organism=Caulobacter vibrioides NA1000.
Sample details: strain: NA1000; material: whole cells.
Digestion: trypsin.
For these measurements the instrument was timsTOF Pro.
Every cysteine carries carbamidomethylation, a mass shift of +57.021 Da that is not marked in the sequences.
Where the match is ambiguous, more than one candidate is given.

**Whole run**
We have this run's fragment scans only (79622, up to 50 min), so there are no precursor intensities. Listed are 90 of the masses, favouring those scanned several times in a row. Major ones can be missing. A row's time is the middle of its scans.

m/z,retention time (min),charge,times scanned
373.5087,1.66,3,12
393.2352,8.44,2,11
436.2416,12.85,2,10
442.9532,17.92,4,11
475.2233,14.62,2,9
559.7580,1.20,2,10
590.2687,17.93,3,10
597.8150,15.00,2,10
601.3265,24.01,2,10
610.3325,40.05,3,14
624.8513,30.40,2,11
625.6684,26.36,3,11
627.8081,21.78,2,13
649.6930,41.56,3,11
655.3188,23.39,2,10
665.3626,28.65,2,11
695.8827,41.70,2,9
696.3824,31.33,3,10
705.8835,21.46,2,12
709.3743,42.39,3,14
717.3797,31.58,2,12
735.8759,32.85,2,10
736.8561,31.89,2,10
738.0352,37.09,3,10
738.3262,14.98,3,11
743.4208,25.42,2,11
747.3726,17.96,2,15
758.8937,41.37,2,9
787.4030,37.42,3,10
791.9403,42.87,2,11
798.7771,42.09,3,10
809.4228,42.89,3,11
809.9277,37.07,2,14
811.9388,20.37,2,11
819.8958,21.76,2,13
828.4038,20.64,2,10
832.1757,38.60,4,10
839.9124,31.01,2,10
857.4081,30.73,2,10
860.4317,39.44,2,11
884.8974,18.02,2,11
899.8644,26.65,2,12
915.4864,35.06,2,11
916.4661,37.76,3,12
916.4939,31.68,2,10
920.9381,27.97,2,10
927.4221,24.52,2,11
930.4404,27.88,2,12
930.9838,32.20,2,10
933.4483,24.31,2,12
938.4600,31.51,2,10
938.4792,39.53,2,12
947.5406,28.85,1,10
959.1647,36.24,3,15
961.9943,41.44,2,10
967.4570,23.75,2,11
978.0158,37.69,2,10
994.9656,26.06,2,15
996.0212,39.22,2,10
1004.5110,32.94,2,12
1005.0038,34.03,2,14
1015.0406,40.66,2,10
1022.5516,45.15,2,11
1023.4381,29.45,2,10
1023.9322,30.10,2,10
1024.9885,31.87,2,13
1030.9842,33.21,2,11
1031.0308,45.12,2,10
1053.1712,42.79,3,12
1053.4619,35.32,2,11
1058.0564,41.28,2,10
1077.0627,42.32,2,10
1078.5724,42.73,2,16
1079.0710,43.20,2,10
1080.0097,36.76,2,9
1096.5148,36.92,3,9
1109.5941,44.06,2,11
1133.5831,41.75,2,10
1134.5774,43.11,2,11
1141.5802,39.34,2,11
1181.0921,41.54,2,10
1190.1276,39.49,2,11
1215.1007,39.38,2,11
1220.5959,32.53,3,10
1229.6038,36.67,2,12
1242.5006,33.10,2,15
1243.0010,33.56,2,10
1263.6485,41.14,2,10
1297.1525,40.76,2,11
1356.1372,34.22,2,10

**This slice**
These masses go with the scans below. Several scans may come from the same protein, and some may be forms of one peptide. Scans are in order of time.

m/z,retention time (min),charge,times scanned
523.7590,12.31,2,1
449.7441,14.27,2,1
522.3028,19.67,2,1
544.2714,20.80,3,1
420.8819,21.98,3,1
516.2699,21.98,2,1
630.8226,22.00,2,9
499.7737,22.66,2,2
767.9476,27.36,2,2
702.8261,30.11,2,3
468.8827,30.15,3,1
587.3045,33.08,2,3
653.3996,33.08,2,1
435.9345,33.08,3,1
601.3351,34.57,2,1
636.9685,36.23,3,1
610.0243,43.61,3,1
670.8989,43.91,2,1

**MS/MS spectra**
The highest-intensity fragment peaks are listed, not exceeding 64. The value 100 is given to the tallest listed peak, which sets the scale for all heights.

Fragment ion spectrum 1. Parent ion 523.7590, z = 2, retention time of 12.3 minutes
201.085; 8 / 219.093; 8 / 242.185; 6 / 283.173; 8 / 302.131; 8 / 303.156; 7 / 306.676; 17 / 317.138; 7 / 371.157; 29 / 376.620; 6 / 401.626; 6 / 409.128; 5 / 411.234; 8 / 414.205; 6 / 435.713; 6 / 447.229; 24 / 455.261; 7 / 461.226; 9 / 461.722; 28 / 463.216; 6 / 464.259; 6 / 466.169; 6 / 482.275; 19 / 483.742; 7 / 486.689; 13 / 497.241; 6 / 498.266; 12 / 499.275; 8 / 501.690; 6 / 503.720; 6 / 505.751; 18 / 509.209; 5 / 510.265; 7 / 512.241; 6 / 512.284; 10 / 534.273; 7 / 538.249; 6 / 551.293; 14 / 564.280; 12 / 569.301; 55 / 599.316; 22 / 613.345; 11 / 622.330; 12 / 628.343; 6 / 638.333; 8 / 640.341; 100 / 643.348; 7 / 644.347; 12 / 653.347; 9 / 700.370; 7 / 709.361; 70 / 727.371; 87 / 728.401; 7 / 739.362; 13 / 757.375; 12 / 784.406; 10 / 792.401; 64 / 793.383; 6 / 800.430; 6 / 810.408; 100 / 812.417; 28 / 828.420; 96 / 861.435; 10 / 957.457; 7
Peptide call: AGGPKASASTEA [very strong]
From: Large ribosomal subunit protein bL19 (rplS, P58167)
Assignments: 201.085 [y2-H2O+], 283.173 [int(GPK)], 302.131 [y3-H2O+], 411.234 [b5+], 455.261 [int(PKASA)], 464.259 [b6-H2O+], 482.275 [b6+], 551.293 [b7-H2O+], 569.301 [b7+], 622.330 [b8-H2O+], 640.341 [b8+], 709.361 [b9-H2O+], 727.371 [b9+], 800.430 [a10+], 810.408 [b10-H2O+], 828.420 [b10+], 861.435 [y9+], 957.457 [b11+]

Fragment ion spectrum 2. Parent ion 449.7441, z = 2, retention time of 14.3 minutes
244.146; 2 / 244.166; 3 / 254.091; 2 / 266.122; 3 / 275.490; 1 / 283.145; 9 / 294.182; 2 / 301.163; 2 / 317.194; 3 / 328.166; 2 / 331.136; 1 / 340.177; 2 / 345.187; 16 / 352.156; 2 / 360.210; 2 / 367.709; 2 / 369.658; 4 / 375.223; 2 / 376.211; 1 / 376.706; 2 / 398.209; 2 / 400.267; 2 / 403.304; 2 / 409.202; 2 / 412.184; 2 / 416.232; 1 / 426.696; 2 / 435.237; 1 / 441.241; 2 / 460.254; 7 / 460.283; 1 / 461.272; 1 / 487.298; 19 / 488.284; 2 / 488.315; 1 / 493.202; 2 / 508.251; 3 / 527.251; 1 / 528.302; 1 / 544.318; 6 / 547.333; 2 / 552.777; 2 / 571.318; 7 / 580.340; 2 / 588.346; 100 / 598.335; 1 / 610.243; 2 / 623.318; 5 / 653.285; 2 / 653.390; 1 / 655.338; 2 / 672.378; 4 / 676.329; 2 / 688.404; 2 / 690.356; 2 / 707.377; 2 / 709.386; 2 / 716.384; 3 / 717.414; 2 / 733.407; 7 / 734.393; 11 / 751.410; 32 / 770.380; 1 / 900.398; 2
Peptide call: FYTSRPK [very strong]
From: histidine kinase (chvG, A0A0H3C4S8)
Assignments: 244.166 [y2+], 283.145 [a2+], 328.166 [b5++], 345.187 [int(TSR)], 376.211 [y6++], 400.267 [y3+], 412.184 [b3+], 487.298 [y4+], 508.251 [int(YTSR)], 571.318 [y5-NH3+], 588.346 [y5+], 733.407 [y6-H2O+], 734.393 [y6-NH3+], 751.410 [y6+]

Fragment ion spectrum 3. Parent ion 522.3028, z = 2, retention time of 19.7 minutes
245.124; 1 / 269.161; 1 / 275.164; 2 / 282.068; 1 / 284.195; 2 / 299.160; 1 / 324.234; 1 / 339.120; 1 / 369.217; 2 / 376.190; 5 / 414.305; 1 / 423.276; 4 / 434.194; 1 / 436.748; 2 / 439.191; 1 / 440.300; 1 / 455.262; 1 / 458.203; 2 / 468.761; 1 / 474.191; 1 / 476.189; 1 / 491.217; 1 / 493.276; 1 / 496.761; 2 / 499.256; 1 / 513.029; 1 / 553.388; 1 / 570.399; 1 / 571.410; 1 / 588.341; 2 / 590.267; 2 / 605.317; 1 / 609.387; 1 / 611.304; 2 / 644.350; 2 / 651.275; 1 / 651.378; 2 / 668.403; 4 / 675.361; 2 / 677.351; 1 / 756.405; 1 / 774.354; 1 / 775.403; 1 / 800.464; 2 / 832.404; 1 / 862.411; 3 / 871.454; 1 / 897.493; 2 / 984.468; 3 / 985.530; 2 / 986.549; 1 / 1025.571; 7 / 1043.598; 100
Peptide call: RLVAIDNSR [strong]
From: Fumarylacetoacetate (FAA) hydrolase family protein (CCNA_01486, A0A0H3C821)
Assignments: 245.124 [y2-NH3+], 376.190 [y3+], 440.300 [b4+], 474.191 [y4-NH3+], 491.217 [y4+], 651.378 [b6-NH3+], 668.403 [b6+], 756.405 [y7-H2O+]

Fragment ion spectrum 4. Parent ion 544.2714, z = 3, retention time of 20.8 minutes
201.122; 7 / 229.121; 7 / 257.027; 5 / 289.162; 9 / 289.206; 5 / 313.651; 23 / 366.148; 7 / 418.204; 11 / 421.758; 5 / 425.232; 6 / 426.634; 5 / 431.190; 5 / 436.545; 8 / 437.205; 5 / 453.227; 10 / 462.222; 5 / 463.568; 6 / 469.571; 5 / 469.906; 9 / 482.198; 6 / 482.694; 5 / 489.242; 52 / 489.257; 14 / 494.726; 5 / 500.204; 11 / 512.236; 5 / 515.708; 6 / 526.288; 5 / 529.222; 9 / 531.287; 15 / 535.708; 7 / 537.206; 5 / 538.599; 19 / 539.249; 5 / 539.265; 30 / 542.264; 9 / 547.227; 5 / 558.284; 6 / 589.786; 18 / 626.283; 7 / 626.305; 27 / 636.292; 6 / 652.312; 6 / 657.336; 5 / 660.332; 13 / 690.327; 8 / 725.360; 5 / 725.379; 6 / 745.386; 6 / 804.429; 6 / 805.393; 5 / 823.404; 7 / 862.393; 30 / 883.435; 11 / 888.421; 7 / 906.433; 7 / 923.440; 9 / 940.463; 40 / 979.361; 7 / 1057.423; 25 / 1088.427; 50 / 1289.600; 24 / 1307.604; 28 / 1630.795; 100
Peptide call: [Gln->pyro-Glu]-QIVETHGGTVHAENR [very strong]
From: histidine kinase (chvG, A0A0H3C4S8)
Assignments: 201.122 [int(TV)], 289.162 [y2+], 313.651 [y5++], 418.204 [y3+], 453.227 [b4+], 462.222 [y9-NH3++], 489.242 [y4+], 538.599 [precursor-NH3+++], 539.265 [y10++], 589.786 [y11++], 626.305 [y5+], 725.360 [y6+], 805.393 [b8+], 883.435 [y8+], 888.421 [b9-H2O+], 906.433 [b9+], 923.440 [y9-NH3+], 940.463 [y9+], 1289.600 [y12-H2O+], 1307.604 [y12+], 1630.795 [precursor+]

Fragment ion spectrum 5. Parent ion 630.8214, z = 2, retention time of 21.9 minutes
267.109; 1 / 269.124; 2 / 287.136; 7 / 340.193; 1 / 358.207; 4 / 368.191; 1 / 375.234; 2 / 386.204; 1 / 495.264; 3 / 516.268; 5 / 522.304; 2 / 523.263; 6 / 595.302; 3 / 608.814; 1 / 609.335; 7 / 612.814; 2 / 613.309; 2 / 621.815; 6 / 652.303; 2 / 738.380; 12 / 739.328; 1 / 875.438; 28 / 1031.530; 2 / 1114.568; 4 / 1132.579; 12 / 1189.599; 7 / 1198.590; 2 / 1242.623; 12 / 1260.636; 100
Peptide call: AGTGVHESFTVR [very strong]
From: Large ribosomal subunit protein bL19 (rplS, P58167)
Assignments: 267.109 [int(HE)], 269.124 [b4-H2O+], 287.136 [b4+], 358.207 [y3-NH3+], 368.191 [b5-H2O+], 375.234 [y3+], 386.204 [b5+], 495.264 [a6+], 516.268 [y9++], 522.304 [y4+], 523.263 [b6+], 595.302 [y11++], 609.335 [y5+], 621.815 [precursor-H2O++], 652.303 [b7+], 738.380 [y6+], 875.438 [y7+], 1031.530 [y9+], 1114.568 [y10-H2O+], 1132.579 [y10+], 1189.599 [y11+], 1260.636 [precursor+]

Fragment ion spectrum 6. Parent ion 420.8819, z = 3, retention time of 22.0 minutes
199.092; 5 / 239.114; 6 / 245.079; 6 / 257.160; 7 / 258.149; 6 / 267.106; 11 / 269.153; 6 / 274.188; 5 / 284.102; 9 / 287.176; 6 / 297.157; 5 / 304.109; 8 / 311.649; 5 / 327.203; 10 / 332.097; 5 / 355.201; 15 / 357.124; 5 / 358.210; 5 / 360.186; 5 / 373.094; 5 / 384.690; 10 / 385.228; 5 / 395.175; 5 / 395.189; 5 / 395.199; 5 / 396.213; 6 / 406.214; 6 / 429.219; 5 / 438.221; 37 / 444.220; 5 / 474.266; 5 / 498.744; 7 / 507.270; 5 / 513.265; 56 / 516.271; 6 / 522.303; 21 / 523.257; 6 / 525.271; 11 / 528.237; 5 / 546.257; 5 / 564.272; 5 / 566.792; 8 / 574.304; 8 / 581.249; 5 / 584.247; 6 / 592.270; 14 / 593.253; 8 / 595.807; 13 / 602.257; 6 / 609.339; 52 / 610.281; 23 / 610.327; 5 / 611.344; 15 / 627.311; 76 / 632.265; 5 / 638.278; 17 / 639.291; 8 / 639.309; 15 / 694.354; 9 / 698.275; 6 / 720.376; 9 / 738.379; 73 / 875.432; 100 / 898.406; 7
The same neutral mass as scan 5, at another charge and at about the same time. Recurring here: scan 5's b6+, y4+, y5+, y6+, y7+ and y9++.
Peptide call: AGTGVHESFTVR [very strong]
From: Large ribosomal subunit protein bL19 (rplS, P58167)
Assignments: 257.160 [y2-NH3+], 274.188 [y2+], 358.210 [y3-NH3+], 429.219 [y7-H2O++], 438.221 [y7++], 507.270 [y9-H2O++], 516.271 [y9++], 522.303 [y4+], 523.257 [b6+], 566.792 [y10++], 609.339 [y5+], 720.376 [y6-H2O+], 738.379 [y6+], 875.432 [y7+]

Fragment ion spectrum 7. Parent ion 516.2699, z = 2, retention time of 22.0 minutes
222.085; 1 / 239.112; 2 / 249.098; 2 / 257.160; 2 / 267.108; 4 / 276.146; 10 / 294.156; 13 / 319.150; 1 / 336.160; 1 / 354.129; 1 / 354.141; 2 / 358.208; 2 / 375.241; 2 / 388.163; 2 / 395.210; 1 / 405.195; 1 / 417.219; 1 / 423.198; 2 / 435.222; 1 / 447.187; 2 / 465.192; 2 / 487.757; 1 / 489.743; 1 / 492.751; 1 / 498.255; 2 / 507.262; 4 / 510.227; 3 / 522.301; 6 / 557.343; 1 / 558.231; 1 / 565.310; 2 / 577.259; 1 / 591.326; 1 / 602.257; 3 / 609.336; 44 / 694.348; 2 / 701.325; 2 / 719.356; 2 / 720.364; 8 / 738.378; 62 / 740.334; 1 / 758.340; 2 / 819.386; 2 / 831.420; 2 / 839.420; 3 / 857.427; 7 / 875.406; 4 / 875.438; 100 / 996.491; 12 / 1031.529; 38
Against scan 6, the neutral mass is about 229.10 Da lighter. Shared peaks include scan 6's y4+, y5+, y6+ and y7+. Shifted by that mass: scan 6's b6+ to 294.156 (b3+ here).
Peptide call: GVHESFTVR [very strong]
From: Large ribosomal subunit protein bL19 (rplS, P58167)
Assignments: 239.112 [int(HE-CO)], 249.098 [int(HE-H2O)], 257.160 [y2-NH3+], 267.108 [int(HE)], 276.146 [b3-H2O+], 294.156 [b3+], 354.141 [int(HES)], 358.208 [y3-NH3+], 423.198 [b4+], 435.222 [int(SFTV)], 487.757 [y8++], 507.262 [precursor-H2O++], 510.227 [b5+], 522.301 [y4+], 591.326 [y5-H2O+], 609.336 [y5+], 720.364 [y6-H2O+], 738.378 [y6+], 740.334 [b7-H2O+], 758.340 [b7+], 875.438 [y7+], 1031.529 [precursor+]

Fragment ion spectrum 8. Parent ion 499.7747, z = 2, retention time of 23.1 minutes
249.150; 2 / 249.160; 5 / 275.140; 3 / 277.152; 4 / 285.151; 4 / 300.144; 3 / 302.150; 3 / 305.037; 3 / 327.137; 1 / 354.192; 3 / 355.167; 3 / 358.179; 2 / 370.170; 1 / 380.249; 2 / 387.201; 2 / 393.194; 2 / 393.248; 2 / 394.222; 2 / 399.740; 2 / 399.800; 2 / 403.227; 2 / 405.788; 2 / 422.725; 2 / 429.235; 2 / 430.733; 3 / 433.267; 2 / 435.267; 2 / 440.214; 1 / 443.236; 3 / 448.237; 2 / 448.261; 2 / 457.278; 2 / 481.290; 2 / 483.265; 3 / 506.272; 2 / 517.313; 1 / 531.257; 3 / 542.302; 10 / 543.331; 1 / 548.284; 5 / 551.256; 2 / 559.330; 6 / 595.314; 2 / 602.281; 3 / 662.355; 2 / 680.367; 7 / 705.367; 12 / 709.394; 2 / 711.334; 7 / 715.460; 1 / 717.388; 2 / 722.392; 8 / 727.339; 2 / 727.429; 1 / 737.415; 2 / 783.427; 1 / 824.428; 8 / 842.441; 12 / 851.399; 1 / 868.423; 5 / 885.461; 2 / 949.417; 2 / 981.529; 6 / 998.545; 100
Peptide call: LYYLRDR [very strong]
From: Large ribosomal subunit protein bL19 (rplS, P58167)
Assignments: 249.160 [a2+], 277.152 [b2+], 440.214 [b3+], 443.236 [y6++], 542.302 [y4-NH3+], 548.284 [int(YLRD)], 559.330 [y4+], 705.367 [y5-NH3+], 709.394 [b5+], 722.392 [y5+], 824.428 [b6+], 868.423 [y6-NH3+], 885.461 [y6+], 998.545 [precursor+]

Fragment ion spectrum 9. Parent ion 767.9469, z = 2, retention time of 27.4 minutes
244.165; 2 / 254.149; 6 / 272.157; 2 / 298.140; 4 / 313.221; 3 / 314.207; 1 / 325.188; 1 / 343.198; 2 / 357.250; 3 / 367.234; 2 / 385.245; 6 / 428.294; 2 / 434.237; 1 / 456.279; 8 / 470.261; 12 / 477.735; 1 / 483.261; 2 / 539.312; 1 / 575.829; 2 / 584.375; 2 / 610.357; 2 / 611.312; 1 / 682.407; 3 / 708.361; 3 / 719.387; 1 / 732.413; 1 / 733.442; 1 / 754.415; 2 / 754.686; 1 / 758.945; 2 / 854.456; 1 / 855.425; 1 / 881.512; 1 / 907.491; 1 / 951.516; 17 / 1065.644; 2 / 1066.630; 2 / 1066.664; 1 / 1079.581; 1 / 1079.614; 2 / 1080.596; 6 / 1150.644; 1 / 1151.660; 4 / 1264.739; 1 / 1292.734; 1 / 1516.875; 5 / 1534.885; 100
Peptide call: ATVIAKPEAIAPEPK [very strong]
From: histidine kinase (chvG, A0A0H3C4S8)
Assignments: 244.165 [y2+], 254.149 [b3-H2O+], 272.157 [b3+], 298.140 [int(PEA)], 313.221 [int(IAK)], 314.207 [int(TVI)], 357.250 [a4+], 367.234 [b4-H2O+], 385.245 [b4+], 456.279 [b5+], 470.261 [y4+], 575.829 [y11++], 584.375 [b6+], 732.413 [y14++], 758.945 [precursor-H2O++], 854.456 [y8+], 881.512 [b9+], 951.516 [y9+], 1065.644 [b11+], 1079.614 [y10+], 1150.644 [y11+], 1534.885 [precursor+]

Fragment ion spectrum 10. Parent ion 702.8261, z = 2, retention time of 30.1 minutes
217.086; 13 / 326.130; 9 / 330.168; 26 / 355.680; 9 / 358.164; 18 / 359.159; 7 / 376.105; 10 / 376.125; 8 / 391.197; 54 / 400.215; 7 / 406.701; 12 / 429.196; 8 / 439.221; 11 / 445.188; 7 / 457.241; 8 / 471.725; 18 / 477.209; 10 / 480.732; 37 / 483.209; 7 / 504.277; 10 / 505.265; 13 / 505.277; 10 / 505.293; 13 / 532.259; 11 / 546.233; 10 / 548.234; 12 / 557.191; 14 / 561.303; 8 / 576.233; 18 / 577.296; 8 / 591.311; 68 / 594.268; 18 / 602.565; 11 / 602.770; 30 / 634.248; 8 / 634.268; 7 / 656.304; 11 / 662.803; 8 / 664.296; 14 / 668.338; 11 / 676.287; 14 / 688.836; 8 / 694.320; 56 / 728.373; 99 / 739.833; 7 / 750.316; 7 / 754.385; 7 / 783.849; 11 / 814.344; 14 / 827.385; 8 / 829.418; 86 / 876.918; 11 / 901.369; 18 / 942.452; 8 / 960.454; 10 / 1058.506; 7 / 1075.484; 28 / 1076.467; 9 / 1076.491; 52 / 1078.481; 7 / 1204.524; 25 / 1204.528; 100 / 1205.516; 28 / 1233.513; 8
Peptide call: SLEDMTHSLSER [very strong]
From: histidine kinase (chvG, A0A0H3C4S8)
Assignments: 330.168 [b3+], 355.680 [y6-H2O++], 358.164 [int(LED)], 391.197 [y3+], 406.701 [y7-NH3++], 445.188 [b4+], 471.725 [y8-H2O++], 480.732 [y8++], 504.277 [y4+], 576.233 [b5+], 591.311 [y5+], 602.770 [y10++], 694.320 [precursor-NH3++], 728.373 [y6+], 814.344 [b7+], 829.418 [y7+], 901.369 [b8+], 942.452 [y8-H2O+], 960.454 [y8+], 1075.484 [y9+], 1204.528 [y10+]

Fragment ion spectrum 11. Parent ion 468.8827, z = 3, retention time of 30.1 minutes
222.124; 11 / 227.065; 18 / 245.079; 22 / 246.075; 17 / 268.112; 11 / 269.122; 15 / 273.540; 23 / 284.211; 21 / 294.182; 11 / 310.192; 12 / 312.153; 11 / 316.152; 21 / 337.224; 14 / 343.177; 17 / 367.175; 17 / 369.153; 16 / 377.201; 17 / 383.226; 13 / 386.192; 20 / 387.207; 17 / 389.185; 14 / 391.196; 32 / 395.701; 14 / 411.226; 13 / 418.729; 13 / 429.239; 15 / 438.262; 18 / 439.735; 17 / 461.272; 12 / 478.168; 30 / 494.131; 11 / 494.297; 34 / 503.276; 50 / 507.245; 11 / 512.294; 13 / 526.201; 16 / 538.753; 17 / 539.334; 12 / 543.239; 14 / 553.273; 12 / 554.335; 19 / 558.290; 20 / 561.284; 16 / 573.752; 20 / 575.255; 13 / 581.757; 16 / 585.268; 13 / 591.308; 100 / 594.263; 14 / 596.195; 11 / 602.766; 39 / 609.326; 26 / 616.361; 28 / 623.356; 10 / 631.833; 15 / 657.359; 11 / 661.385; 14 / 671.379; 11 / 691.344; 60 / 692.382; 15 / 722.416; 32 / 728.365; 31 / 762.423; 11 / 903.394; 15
The same neutral mass as scan 10, in a different charge state and at about the same time. Shared peaks include scan 10's y3+, y5+, y6+ and y10++.
Peptide call: SLEDMTHSLSER [strong]
From: histidine kinase (chvG, A0A0H3C4S8)
Assignments: 312.153 [b3-H2O+], 391.196 [y3+], 591.308 [y5+], 594.263 [y10-NH3++], 602.766 [y10++], 728.365 [y6+]

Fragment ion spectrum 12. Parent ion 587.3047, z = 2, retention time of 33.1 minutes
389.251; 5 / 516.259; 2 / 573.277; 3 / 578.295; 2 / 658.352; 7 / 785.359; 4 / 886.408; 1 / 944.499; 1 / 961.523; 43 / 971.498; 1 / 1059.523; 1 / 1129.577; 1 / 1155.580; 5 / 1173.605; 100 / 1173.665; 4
Peptide call: PDFRPGDTLR [strong]
From: Large ribosomal subunit protein bL19 (rplS, P58167)
Assignments: 389.251 [y3+], 516.259 [b4+], 578.295 [precursor-H2O++], 658.352 [y6+], 785.359 [b7+], 886.408 [b8+], 944.499 [y8-NH3+], 961.523 [y8+], 1059.523 [y9-NH3+], 1173.605 [precursor+]

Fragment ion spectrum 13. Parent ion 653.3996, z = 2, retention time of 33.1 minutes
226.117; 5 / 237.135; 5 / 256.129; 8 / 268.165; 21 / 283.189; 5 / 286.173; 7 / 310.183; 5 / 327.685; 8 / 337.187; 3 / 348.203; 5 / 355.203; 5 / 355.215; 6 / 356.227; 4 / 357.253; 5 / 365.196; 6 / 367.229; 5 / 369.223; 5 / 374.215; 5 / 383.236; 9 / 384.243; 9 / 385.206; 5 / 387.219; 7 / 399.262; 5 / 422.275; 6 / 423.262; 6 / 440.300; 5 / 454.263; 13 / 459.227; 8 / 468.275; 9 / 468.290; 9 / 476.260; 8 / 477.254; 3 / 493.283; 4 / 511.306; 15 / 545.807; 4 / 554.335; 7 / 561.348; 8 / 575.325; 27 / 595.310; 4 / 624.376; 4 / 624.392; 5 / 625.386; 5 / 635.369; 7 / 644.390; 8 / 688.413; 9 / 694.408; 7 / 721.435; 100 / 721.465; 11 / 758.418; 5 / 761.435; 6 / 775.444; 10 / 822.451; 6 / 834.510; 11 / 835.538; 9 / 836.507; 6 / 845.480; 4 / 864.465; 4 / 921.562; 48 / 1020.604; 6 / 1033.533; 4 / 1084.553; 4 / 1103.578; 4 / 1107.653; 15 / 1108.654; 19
Peptide call: VVSVSIPIQHVK [very strong]
From: histidine kinase (chvG, A0A0H3C4S8)
Assignments: 237.135 [int(HV)], 268.165 [b3-H2O+], 286.173 [b3+], 367.229 [b4-H2O+], 383.236 [y3+], 387.219 [int(SVSI)], 454.263 [b5-H2O+], 476.260 [int(PIQH)], 493.283 [y4-H2O+], 511.306 [y4+], 545.807 [y10-NH3++], 554.335 [y10++], 575.325 [int(PIQHV)], 624.376 [y5+], 644.390 [precursor-H2O++], 721.435 [y6+], 834.510 [y7+], 921.562 [y8+], 1020.604 [y9+], 1107.653 [y10+], 1108.654 [y10+ isotope]

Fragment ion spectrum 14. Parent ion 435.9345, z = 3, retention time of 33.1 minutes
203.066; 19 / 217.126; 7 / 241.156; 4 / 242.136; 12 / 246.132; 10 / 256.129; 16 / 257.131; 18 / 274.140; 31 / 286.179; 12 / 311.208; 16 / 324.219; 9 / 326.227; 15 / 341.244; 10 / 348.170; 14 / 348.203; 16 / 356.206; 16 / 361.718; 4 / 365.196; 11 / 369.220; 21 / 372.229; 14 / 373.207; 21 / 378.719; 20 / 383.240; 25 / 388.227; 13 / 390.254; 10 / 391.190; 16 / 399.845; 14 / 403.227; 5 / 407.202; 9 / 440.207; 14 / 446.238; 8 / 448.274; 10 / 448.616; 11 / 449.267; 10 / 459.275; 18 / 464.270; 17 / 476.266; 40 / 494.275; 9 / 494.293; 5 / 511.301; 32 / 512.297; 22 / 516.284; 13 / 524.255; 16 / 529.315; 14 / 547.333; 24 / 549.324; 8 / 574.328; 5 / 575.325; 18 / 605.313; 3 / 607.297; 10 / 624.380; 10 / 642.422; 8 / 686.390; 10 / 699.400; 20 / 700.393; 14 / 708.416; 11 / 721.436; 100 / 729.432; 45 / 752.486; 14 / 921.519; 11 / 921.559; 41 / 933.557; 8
The same neutral mass as scan 13, in a different charge state and at about the same time. The peaks in common include that scan's b3+, y3+, y4+, y5+, y6+ and y8+.
Peptide call: VVSVSIPIQHVK [very strong]
From: histidine kinase (chvG, A0A0H3C4S8)
Assignments: 256.129 [int(SVS-H2O)], 274.140 [int(SVS)], 286.179 [b3+], 365.196 [int(QHV)], 373.207 [int(VSVS)], 383.240 [y3+], 476.266 [int(PIQH)], 494.275 [y4-NH3+], 511.301 [y4+], 624.380 [y5+], 721.436 [y6+], 921.559 [y8+]

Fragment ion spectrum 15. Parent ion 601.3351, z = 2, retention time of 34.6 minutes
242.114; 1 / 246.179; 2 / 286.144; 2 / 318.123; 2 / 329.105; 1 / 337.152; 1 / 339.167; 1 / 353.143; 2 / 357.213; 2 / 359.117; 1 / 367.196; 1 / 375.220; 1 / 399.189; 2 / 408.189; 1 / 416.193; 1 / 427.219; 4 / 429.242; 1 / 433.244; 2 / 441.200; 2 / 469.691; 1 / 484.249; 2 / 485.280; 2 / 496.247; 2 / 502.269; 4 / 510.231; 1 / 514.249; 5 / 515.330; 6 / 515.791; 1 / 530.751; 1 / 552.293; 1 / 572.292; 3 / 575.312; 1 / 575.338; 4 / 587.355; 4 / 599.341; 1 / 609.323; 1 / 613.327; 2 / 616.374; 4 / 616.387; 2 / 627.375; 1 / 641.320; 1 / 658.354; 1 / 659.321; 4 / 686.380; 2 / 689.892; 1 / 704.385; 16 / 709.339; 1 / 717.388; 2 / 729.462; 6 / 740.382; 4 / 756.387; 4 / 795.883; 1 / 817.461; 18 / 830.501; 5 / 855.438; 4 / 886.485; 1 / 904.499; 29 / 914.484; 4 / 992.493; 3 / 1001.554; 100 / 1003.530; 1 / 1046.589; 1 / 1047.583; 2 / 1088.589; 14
Peptide call: LSPSIESIEVK [very strong]
From: Large ribosomal subunit protein bL19 (rplS, P58167)
Assignments: 246.179 [y2+], 357.213 [y3-H2O+], 367.196 [b4-H2O+], 375.220 [y3+], 427.219 [int(PSIE)], 514.249 [int(PSIES)], 575.338 [y5+], 609.323 [b6-H2O+], 686.380 [y6-H2O+], 704.385 [y6+], 817.461 [y7+], 886.485 [y8-H2O+], 904.499 [y8+], 1001.554 [y9+], 1088.589 [y10+]

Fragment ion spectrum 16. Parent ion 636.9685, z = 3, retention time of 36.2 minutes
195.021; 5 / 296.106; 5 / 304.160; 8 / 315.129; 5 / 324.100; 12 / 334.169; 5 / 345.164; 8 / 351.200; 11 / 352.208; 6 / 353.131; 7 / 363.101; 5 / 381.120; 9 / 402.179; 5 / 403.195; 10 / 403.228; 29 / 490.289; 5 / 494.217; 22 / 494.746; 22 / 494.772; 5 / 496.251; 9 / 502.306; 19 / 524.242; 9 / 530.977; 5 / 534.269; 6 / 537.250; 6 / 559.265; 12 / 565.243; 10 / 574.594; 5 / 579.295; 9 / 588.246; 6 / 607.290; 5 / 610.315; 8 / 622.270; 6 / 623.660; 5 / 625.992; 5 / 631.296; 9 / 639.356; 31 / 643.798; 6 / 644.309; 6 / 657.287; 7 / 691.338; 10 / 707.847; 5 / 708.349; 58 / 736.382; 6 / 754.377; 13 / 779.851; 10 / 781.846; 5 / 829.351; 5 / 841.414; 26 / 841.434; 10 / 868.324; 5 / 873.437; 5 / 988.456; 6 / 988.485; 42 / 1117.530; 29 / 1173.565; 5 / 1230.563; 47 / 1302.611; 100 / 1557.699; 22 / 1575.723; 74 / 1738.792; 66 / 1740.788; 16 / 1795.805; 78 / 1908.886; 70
Peptide call: LGYCLANEFSDHVVER [very strong]
From: Fumarylacetoacetate (FAA) hydrolase family protein (CCNA_01486, A0A0H3C821)
Assignments: 296.106 [int(YC-CO)], 304.160 [y2+], 315.129 [int(ANE)], 324.100 [int(YC)], 381.120 [int(GYC)], 403.228 [y3+], 494.746 [y8++], 502.306 [y4+], 559.265 [y9++], 579.295 [a5+], 607.290 [b5+], 631.296 [precursor-NH3+++], 639.356 [y5+], 708.349 [y12++], 736.382 [y6-H2O+], 754.377 [y6+], 779.851 [y13-NH3++], 841.414 [y7+], 988.485 [y8+], 1117.530 [y9+], 1302.611 [y11+], 1557.699 [y13-H2O+], 1575.723 [y13+], 1738.792 [y14+], 1795.805 [y15+], 1908.886 [precursor+]

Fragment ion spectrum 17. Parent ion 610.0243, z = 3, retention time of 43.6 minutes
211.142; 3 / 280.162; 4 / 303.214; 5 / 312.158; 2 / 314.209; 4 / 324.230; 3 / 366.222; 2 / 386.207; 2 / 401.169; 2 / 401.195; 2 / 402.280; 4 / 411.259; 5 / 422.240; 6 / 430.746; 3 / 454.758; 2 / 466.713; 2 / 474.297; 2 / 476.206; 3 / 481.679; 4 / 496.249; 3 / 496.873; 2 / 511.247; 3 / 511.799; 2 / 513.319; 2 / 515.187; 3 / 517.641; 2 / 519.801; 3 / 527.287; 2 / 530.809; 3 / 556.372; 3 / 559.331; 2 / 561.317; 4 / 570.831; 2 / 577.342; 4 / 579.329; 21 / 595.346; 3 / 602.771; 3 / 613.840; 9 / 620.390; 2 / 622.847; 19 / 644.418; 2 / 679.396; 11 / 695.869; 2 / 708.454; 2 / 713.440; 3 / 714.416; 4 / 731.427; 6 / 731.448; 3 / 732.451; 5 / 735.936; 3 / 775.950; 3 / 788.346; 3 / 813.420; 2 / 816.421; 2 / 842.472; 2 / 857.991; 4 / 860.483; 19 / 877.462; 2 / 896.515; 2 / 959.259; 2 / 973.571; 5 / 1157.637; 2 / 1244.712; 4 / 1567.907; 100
Peptide call: LFPLLSPSIESIEVKR [very strong]
From: Large ribosomal subunit protein bL19 (rplS, P58167)
Assignments: 211.142 [int(PL)], 303.214 [y2+], 314.209 [int(LLS)], 324.230 [int(PLL)], 366.222 [y6++], 402.280 [y3+], 411.259 [int(PLLS)], 422.240 [y7-NH3++], 430.746 [y7++], 513.319 [y4-H2O+], 530.809 [y9++], 579.329 [y10++], 595.346 [int(PLLSPS)], 613.840 [y11-H2O++], 622.847 [y11++], 644.418 [y5+], 679.396 [y12++], 713.440 [y6-H2O+], 714.416 [y6-NH3+], 731.448 [y6+], 735.936 [y13++], 775.950 [y14-NH3++], 842.472 [y7-H2O+], 857.991 [y15++], 860.483 [y7+], 973.571 [y8+], 1157.637 [y10+], 1567.907 [y14+]

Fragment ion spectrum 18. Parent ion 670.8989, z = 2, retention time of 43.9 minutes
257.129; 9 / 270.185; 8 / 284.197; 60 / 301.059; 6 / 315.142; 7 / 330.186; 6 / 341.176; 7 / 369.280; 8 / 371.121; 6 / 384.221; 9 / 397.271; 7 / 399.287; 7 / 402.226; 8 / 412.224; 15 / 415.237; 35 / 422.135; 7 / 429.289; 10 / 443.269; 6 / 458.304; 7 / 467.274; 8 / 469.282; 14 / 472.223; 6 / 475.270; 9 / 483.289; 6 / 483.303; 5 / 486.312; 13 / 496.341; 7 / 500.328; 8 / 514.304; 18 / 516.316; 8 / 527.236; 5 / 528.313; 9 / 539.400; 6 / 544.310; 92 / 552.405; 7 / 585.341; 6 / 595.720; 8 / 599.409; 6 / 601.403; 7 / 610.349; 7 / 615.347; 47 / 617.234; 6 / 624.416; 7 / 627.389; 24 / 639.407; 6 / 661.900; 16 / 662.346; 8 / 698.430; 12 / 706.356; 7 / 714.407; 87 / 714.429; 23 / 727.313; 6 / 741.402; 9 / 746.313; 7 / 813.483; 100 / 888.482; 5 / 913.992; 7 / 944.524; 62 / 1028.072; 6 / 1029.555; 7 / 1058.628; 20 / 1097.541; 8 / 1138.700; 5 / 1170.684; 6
Peptide call: GLLLMVVAPSGVGK [very strong]
From: Guanylate kinase (gmk, Q9A7N9)
Assignments: 284.197 [b3+], 330.186 [int(MVV)], 443.269 [int(LMVV)], 544.310 [y6+], 615.347 [y7+], 627.389 [b6+], 661.900 [precursor-H2O++], 714.407 [y8+], 813.483 [y9+], 944.524 [y10+], 1170.684 [y12+]

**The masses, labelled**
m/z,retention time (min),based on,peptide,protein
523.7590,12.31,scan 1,AGGPKASASTEA,rplS
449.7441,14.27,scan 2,FYTSRPK,chvG
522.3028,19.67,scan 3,RLVAIDNSR,Fumarylacetoacetate (FAA) hydrolase family protein (A0A0H3C821)
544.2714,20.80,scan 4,[Gln->pyro-Glu]-QIVETHGGTVHAENR,chvG
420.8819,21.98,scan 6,AGTGVHESFTVR,rplS
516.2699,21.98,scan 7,GVHESFTVR,rplS
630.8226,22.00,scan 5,AGTGVHESFTVR,rplS
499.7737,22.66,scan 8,LYYLRDR,rplS
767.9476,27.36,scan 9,ATVIAKPEAIAPEPK,chvG
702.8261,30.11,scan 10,SLEDMTHSLSER,chvG
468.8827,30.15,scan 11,SLEDMTHSLSER,chvG
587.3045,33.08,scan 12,PDFRPGDTLR,rplS
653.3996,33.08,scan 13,VVSVSIPIQHVK,chvG
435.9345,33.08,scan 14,VVSVSIPIQHVK,chvG
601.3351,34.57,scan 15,LSPSIESIEVK,rplS
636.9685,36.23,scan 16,LGYCLANEFSDHVVER,Fumarylacetoacetate (FAA) hydrolase family protein (A0A0H3C821)
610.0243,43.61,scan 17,LFPLLSPSIESIEVKR,rplS
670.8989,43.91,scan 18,GLLLMVVAPSGVGK,gmk

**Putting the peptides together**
- Scans 1, 5, 6, 7, 8, 12, 15 and 17: 7 peptides of Large ribosomal subunit protein bL19 (rplS, P58167). These scans cover residues 24-33, 57-68, 79-94, 103-109 and 120-131 of its 131 residues.
- Scans 2, 4, 9, 10, 11, 13 and 14: 5 peptides of histidine kinase (chvG, A0A0H3C4S8). These scans cover residues 2-16, 188-199, 285-296, 476-482 and 499-513 of its 534 residues.
- Scans 3 and 16: 2 peptides of Fumarylacetoacetate (FAA) hydrolase family protein (CCNA_01486, A0A0H3C821). These scans cover residues 16-24 and 192-207 of its 336 residues.